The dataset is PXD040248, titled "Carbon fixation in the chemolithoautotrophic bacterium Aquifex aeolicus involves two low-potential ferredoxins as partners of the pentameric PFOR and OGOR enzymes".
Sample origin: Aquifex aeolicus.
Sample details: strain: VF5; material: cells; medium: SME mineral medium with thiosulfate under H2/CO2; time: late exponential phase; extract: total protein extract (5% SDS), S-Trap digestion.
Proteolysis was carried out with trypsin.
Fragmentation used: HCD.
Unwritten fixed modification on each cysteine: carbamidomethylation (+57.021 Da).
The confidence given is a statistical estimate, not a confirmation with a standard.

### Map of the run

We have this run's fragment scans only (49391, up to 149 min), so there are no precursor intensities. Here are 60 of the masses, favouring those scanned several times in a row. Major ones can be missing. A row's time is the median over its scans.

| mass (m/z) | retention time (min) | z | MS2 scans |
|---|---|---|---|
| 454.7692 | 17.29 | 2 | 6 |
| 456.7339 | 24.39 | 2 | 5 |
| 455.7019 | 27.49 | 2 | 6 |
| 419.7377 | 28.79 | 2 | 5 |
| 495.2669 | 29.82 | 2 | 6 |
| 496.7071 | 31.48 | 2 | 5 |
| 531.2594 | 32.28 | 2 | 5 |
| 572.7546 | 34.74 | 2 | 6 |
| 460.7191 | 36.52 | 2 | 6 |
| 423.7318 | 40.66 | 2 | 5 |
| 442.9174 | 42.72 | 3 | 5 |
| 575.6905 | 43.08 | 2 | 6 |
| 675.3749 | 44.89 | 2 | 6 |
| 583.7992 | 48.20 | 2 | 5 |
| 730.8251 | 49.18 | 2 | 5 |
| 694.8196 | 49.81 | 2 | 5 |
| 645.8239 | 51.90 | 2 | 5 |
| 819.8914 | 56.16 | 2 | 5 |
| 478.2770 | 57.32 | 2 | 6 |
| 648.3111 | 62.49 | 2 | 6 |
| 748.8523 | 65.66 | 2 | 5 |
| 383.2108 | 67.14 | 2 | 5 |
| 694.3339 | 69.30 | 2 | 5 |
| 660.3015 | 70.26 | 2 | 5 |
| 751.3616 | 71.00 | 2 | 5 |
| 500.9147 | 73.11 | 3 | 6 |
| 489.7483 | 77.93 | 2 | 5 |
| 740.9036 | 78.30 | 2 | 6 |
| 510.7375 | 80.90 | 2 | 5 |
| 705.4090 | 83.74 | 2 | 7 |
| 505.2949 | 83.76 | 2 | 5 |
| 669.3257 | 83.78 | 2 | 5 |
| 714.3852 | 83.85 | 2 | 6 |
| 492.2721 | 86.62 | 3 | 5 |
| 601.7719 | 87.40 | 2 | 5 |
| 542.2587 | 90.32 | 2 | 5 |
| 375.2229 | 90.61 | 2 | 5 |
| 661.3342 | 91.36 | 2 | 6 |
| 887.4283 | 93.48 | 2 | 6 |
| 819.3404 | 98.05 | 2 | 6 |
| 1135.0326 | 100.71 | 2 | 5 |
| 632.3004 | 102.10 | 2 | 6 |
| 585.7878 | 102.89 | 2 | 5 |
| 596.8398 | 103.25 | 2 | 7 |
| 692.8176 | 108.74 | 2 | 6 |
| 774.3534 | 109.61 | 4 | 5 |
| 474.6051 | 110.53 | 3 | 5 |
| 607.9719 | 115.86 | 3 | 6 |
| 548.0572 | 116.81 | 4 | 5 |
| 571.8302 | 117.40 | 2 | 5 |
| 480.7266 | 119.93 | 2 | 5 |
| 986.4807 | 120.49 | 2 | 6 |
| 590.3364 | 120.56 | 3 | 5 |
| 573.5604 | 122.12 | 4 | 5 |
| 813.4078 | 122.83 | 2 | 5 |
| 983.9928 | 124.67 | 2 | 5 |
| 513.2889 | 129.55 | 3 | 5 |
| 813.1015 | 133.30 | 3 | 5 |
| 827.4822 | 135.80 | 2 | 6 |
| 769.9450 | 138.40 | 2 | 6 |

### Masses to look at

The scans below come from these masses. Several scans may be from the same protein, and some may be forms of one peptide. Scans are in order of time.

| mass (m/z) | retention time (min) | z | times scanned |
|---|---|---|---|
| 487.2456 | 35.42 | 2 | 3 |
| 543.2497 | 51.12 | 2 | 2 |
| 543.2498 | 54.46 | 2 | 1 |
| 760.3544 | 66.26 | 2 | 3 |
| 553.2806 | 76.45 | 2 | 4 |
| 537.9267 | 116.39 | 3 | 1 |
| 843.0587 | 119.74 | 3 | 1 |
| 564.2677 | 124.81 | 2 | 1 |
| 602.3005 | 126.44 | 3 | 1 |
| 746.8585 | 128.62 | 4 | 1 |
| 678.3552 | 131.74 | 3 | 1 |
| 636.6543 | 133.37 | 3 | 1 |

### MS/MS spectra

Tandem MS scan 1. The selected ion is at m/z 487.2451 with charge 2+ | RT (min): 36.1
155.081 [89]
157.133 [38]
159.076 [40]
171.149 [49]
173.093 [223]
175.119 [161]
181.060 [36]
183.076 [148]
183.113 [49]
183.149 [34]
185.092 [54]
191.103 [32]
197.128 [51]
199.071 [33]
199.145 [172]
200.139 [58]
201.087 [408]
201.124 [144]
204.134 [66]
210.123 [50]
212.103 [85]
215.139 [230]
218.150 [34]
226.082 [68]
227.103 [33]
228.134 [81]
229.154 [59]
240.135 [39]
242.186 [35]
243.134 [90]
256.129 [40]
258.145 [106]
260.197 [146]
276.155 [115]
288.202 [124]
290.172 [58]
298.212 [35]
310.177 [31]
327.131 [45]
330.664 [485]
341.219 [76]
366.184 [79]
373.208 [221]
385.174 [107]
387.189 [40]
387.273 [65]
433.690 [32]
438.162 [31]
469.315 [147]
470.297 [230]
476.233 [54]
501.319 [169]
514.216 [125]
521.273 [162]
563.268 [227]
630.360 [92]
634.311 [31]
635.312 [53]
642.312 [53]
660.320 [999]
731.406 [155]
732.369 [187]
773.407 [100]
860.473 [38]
Assigned peaks:
m/z 660.320: y6
m/z 330.664: y6 2+
m/z 201.087: b2
m/z 563.268: y5
m/z 173.093: a2
m/z 183.076: b2-H2O
m/z 514.216: internal PSAEE
m/z 276.155: y2
m/z 385.174: internal PSAE
m/z 258.145: y2-H2O
m/z 773.407: y7
m/z 476.233: y4
m/z 185.092: internal PS
m/z 642.312: y6-H2O
m/z 387.189: y3-H2O
m/z 159.076: internal SA
m/z 256.129: internal PSA
Interpretation: EALPSAEEK
Est. probability: 0.99

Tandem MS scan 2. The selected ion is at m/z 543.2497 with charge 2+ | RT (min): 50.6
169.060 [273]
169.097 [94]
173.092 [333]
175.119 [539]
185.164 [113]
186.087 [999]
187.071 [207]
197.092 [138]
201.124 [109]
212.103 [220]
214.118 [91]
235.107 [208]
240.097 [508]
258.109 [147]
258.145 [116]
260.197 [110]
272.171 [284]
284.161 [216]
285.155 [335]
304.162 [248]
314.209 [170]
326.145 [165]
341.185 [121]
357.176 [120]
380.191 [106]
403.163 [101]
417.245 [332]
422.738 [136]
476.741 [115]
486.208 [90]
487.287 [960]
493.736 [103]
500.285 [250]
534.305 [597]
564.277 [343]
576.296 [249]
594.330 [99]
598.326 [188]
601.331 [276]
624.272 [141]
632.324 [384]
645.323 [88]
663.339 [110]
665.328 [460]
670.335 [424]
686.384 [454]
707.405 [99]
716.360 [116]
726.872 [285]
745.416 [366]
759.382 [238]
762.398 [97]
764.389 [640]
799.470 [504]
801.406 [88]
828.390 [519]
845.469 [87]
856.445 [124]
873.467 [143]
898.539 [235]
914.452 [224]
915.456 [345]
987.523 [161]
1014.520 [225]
Assigned peaks:
m/z 764.389: y6-CH4SO
m/z 175.119: y1
m/z 828.390: y6
m/z 240.097: b2-H2O
m/z 665.328: y5
m/z 564.277: y4
m/z 417.245: y3
m/z 601.331: y5-CH4SO
m/z 500.285: y4-CH4SO
m/z 304.162: y2
m/z 258.109: b2
m/z 403.163: b3-H2O
Interpretation: EQYTM(ox)IER
Est. probability: 0.99

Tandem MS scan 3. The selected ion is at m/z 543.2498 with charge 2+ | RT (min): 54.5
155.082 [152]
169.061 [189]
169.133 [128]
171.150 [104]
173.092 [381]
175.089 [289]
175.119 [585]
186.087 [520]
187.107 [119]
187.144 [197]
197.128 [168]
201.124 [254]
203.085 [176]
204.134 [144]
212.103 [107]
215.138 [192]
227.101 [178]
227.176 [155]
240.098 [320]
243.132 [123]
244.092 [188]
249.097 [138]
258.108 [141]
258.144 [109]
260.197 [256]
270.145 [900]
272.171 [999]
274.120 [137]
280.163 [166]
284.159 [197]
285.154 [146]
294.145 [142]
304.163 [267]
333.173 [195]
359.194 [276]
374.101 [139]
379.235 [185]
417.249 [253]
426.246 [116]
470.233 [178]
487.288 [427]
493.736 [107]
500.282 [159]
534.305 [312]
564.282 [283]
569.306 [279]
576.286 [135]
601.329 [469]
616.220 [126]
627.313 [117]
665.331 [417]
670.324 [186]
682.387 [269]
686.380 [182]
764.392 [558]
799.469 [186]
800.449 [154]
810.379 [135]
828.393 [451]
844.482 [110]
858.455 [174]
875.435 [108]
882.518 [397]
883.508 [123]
Same precursor as scan 2, but 4 min later. Shared peaks include scan 2's b2, y1, y2, y3, y4, y5 and y6.
Assigned peaks:
m/z 175.119: y1
m/z 764.392: y6-CH4SO
m/z 601.329: y5-CH4SO
m/z 828.393: y6
m/z 665.331: y5
m/z 240.098: b2-H2O
m/z 564.282: y4
m/z 304.163: y2
m/z 417.249: y3
m/z 333.173: y5 2+
m/z 500.282: y4-CH4SO
m/z 258.108: b2
m/z 810.379: y6-H2O
Interpretation: EQYTM(ox)IER
Est. probability: 0.99

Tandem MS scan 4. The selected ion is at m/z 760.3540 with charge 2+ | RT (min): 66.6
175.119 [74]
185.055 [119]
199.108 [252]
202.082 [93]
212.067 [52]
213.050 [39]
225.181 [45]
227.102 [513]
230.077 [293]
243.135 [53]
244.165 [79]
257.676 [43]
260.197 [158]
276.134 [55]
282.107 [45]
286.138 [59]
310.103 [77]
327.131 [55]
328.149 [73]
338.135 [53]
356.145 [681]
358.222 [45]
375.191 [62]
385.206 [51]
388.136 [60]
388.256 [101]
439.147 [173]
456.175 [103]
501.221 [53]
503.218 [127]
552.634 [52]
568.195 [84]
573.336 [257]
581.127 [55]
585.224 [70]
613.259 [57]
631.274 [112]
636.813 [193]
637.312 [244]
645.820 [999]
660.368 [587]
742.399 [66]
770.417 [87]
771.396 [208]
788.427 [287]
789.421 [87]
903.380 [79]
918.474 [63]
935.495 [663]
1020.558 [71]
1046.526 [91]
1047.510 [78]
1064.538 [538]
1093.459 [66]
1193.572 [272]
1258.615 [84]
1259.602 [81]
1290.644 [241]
Assigned peaks: no ion series assigned
Interpretation: no peptide assigned

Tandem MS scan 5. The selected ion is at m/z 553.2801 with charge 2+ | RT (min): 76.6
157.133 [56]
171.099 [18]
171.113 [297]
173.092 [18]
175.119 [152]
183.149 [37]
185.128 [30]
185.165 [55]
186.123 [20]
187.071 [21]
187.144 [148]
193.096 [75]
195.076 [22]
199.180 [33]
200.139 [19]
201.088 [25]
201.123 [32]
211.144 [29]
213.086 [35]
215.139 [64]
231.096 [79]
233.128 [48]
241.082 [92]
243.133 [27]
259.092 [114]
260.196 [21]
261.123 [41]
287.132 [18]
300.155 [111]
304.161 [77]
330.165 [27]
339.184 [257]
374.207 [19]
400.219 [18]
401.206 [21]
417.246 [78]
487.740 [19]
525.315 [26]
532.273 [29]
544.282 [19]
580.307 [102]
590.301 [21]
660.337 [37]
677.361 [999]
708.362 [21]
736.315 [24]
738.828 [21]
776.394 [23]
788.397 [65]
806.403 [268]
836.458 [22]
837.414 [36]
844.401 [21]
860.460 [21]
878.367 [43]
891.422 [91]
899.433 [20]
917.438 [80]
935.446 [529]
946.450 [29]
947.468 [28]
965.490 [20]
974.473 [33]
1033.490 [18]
Assigned peaks:
m/z 677.361: y5
m/z 935.446: y7
m/z 171.113: b2
m/z 806.403: y6
m/z 339.184: y5 2+
m/z 175.119: y1
m/z 259.092: internal EE
m/z 300.155: b3
m/z 580.307: y4
m/z 241.082: internal EE-H2O
m/z 917.438: y7-H2O
m/z 231.096: internal EE-CO
m/z 417.246: y3
m/z 304.161: y2
m/z 788.397: y6-H2O
m/z 215.139: internal IE-CO
m/z 233.128: internal PY-CO
m/z 261.123: internal PY
m/z 660.337: y5-NH3
m/z 243.133: internal IE
m/z 374.207: internal PYL
m/z 287.132: y2-NH3
m/z 400.219: y3-NH3
Interpretation: GIEEPYLER
Est. probability: 0.99

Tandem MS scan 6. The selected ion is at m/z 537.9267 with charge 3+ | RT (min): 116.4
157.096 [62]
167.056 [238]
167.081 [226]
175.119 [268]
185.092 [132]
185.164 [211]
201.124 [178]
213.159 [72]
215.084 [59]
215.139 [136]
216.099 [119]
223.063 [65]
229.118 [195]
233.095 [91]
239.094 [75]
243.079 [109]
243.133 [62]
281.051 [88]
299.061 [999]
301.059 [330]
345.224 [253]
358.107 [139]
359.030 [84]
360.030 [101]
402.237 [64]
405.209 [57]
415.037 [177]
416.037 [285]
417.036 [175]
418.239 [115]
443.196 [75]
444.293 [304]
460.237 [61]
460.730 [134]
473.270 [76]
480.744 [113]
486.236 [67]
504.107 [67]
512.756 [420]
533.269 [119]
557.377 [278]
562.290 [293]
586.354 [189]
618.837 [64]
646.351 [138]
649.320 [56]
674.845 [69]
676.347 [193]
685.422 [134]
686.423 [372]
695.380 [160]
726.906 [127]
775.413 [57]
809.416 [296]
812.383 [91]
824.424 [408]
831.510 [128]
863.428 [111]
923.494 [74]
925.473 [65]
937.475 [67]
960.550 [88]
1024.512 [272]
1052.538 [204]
Assigned peaks:
m/z 512.756: y8 2+
m/z 809.416: y6
m/z 562.290: y9 2+
m/z 1024.512: y8
m/z 175.119: y1
m/z 676.347: y11 2+
m/z 358.107: b3-H2O
m/z 646.351: y5
m/z 460.730: y7-NH3 2+
m/z 533.269: y4
m/z 418.239: y3
m/z 243.079: b2-H2O
m/z 233.095: a2
m/z 937.475: y7
m/z 618.837: y10 2+
m/z 460.237: y7-H2O 2+
m/z 405.209: y6 2+
Interpretation: EMDLVSQYLDKDR
Est. probability: 0.99

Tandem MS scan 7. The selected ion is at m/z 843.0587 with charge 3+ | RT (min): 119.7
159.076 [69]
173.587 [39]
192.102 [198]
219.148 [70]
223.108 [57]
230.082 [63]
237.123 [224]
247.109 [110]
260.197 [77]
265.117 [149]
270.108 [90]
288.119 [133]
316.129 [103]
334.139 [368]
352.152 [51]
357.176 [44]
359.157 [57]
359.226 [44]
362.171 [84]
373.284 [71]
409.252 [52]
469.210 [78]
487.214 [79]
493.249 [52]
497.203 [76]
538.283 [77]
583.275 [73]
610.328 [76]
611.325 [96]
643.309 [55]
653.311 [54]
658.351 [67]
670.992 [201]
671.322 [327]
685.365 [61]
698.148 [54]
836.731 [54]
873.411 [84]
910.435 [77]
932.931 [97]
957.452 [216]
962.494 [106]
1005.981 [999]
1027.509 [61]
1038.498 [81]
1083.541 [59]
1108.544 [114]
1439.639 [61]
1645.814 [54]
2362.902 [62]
Assigned peaks:
m/z 1005.981: y17 2+
m/z 334.139: b3-H2O
m/z 237.123: a2
m/z 957.452: y16 2+
m/z 265.117: b2
m/z 247.109: b2-H2O
m/z 873.411: y14 2+
m/z 910.435: y7
m/z 538.283: y4
m/z 497.203: b4-H2O
m/z 643.309: internal PPATEF
m/z 653.311: y5
m/z 836.731: p-NH3 3+
m/z 409.252: y3
m/z 352.152: b3
Interpretation: YTSYPPATEFTEEVKEDEYVK via the M+2 peak
Est. probability: 0.90

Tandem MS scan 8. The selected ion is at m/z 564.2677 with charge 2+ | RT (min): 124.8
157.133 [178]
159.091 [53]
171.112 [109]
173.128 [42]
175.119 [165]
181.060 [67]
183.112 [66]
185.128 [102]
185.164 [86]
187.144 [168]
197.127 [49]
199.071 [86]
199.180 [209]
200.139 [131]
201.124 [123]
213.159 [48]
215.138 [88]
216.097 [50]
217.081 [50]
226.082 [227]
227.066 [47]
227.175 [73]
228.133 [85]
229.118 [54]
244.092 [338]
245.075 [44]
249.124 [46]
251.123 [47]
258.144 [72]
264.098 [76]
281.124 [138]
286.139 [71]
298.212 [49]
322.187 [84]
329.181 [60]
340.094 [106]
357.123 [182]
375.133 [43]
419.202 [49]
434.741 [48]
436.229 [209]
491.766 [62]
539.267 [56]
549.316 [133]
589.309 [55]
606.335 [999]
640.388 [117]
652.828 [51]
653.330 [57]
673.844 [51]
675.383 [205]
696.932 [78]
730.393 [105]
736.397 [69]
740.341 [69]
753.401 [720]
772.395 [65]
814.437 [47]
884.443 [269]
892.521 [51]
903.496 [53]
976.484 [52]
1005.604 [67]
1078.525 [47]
Assigned peaks:
m/z 606.335: y5
m/z 753.401: y6
m/z 244.092: b2
m/z 884.443: y7
m/z 226.082: b2-H2O
m/z 436.229: y3
m/z 357.123: b3-H2O
m/z 175.119: y1
m/z 549.316: y4
m/z 200.139: internal IN-CO
m/z 171.112: internal GI
m/z 228.133: internal IN
m/z 322.187: y2
m/z 589.309: y5-NH3
m/z 216.097: a2
m/z 419.202: y3-NH3
m/z 227.066: b2-NH3
m/z 375.133: b3
Interpretation: ENMFGINFR
Est. probability: 0.99

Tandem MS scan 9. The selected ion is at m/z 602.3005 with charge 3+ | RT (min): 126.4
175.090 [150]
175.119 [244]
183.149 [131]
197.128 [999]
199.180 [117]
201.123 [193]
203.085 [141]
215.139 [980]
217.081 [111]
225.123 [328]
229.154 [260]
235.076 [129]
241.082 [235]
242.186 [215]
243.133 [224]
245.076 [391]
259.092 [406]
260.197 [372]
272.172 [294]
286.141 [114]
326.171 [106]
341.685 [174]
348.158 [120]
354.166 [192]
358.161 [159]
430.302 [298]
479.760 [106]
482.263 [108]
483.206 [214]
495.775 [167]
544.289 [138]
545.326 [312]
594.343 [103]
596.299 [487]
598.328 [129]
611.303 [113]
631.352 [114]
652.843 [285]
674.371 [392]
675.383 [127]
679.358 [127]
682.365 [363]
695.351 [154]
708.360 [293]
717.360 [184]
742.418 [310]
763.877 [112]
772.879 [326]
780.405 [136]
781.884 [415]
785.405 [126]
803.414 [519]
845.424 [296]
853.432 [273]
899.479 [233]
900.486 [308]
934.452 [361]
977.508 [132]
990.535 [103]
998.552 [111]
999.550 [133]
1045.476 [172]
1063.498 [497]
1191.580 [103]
Assigned peaks:
m/z 215.139: a2
m/z 803.414: y7
m/z 1063.498: y9
m/z 596.299: y10 2+
m/z 781.884: y13 2+
m/z 259.092: internal EE
m/z 674.371: y6
m/z 245.076: internal ED
m/z 260.197: y2
m/z 934.452: y8
m/z 225.123: b2-H2O
m/z 772.879: y13-H2O 2+
m/z 545.326: y5
m/z 430.302: y4
m/z 708.360: y12-H2O 2+
m/z 652.843: y11 2+
m/z 853.432: b7-H2O
m/z 241.082: internal EE-H2O
m/z 243.133: b2
m/z 242.186: y2-H2O
m/z 483.206: b4-H2O
m/z 354.166: b3-H2O
m/z 717.360: y12 2+
m/z 1045.476: y9-H2O
m/z 785.405: y7-H2O
m/z 286.141: internal DGL
m/z 217.081: internal ED-CO
m/z 1191.580: y10
Interpretation: ELEELKEMEEDGLIK
Est. probability: 0.99

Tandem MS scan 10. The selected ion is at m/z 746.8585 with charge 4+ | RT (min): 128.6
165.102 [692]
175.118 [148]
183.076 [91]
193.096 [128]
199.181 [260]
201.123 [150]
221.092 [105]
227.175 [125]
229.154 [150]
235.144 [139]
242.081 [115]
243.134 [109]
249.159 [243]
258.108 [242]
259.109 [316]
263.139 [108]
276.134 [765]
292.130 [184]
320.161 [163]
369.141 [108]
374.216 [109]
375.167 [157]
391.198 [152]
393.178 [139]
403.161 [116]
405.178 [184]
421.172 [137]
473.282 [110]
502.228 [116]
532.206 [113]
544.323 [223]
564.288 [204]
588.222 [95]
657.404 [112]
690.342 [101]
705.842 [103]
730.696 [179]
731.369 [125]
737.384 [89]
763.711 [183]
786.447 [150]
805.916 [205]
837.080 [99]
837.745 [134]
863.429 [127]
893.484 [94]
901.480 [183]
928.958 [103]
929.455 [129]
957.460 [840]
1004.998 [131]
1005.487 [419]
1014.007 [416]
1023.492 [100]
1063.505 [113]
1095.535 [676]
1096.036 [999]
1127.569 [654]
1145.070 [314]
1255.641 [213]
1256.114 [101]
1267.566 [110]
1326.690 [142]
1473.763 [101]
Assigned peaks:
m/z 1096.036: y19 2+ M+1
m/z 957.460: y17 2+
m/z 276.134: b2
m/z 1095.535: y19 2+
m/z 1127.569: y10
m/z 1005.487: y18-NH3 2+
m/z 1014.007: y18 2+
m/z 259.109: b2-NH3
m/z 1145.070: y20 2+
m/z 258.108: internal QE
m/z 544.323: y5
m/z 805.916: y14 2+
m/z 564.288: y10 2+
m/z 292.130: internal AGY
m/z 405.178: b3
m/z 763.711: y20 3+
m/z 901.480: y8
m/z 730.696: y19 3+
m/z 320.161: internal GYV
m/z 391.198: internal AGYV
m/z 786.447: y7
m/z 175.118: y1
m/z 1326.690: y12
m/z 235.144: internal YV-CO
m/z 421.172: internal EAGY
m/z 1004.998: y18-H2O 2+
m/z 929.455: y16 2+ M+1
m/z 193.096: internal GY-CO
m/z 863.429: y15 2+
m/z 657.404: y6
m/z 473.282: y4
m/z 243.134: internal EL
m/z 374.216: y3
m/z 263.139: internal YV
m/z 221.092: internal GY
m/z 928.958: y16 2+
m/z 1473.763: y13
m/z 837.080: y22 3+
m/z 737.384: y13 2+
Interpretation: FQEAGYVYIGMDHFAKPEDELAVAQR
Est. probability: 0.99

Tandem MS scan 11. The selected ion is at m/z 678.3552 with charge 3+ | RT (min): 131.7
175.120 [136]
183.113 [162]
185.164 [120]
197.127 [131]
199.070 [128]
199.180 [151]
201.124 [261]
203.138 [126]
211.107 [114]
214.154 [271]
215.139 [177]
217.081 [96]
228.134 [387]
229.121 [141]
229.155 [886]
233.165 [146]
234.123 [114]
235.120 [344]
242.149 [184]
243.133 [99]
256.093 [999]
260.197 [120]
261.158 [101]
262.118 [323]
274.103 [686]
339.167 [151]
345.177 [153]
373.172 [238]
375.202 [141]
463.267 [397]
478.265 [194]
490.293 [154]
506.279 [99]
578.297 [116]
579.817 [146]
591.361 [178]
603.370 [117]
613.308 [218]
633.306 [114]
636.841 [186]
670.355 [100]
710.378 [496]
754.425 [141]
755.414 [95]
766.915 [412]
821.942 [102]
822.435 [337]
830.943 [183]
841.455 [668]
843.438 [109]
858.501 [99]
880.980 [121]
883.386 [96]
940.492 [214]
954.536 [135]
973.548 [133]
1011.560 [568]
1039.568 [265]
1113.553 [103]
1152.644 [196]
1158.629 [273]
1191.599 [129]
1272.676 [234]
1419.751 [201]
Assigned peaks: no ion series assigned
Interpretation: no peptide assigned

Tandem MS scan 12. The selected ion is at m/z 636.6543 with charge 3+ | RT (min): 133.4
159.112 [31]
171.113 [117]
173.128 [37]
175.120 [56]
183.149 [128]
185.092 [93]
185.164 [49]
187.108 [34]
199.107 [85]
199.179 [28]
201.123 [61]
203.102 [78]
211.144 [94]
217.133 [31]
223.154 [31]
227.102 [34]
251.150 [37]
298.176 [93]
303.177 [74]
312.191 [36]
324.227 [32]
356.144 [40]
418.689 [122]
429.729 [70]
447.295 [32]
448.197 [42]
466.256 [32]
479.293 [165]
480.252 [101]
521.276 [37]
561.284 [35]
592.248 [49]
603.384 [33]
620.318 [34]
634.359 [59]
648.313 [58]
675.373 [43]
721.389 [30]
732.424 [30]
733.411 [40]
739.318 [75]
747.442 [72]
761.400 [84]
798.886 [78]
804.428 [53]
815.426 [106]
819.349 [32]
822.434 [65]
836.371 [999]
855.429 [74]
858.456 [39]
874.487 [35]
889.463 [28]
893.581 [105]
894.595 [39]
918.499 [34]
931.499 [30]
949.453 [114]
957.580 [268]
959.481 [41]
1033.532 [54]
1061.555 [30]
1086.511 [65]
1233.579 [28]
Assigned peaks:
m/z 836.371: y6
m/z 183.149: internal PL-CO
m/z 418.689: y6 2+
m/z 171.113: a2
m/z 949.453: y7
m/z 480.252: b8 2+
m/z 211.144: internal PL
m/z 298.176: internal PLS
m/z 199.107: b2
m/z 798.886: y12 2+
m/z 739.318: y5
m/z 303.177: y2
m/z 855.429: y13 2+
m/z 822.434: b7
m/z 1086.511: y8
m/z 201.123: internal LS
m/z 175.120: y1
m/z 804.428: b7-H2O
m/z 592.248: y4
m/z 675.373: b6
m/z 448.197: internal YFH
m/z 251.150: internal HI
m/z 173.128: internal LS-CO
m/z 312.191: b3
m/z 561.284: internal LYFH
m/z 819.349: y6-NH3
m/z 223.154: internal HI-CO
m/z 721.389: internal PLSLYF
m/z 1233.579: y9
Interpretation: TPLSLYFHIPFCEQR
Est. probability: 0.99
Looks chimeric with: TTIPLLINIM(ox)K, 2+, precursor 636.88. Ions: b2 203.102, y4 521.276, y5 634.359, y6 747.442, y8 957.580

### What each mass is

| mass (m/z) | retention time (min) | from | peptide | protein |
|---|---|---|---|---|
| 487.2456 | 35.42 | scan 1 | EALPSAEEK | hemN |
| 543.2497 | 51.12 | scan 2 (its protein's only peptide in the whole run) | EQYTM(ox)IER | rpsG1 (rests on one peptide) |
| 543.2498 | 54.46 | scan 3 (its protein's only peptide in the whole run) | EQYTM(ox)IER | rpsG1 (rests on one peptide) |
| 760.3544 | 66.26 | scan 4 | unassigned | - |
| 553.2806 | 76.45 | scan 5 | GIEEPYLER | hemN |
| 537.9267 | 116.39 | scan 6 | EMDLVSQYLDKDR | hemN |
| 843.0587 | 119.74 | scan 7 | YTSYPPATEFTEEVKEDEYVK via the M+2 peak | hemN |
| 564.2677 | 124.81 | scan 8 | ENMFGINFR | hemN |
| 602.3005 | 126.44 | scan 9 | ELEELKEMEEDGLIK | hemN |
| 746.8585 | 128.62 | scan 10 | FQEAGYVYIGMDHFAKPEDELAVAQR | hemN |
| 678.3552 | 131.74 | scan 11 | unassigned | - |
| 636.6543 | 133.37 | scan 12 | TPLSLYFHIPFCEQR | hemN |

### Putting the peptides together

- Scans 1, 5, 6, 7, 8, 9, 10 and 12: 8 peptides of Oxygen-independent coproporphyrinogen III oxidase (hemN, O67886). These scans cover residues 20-40, 50-64, 79-87, 91-103, 258-266, 277-302, 389-397 and 403-417 of its 456 residues.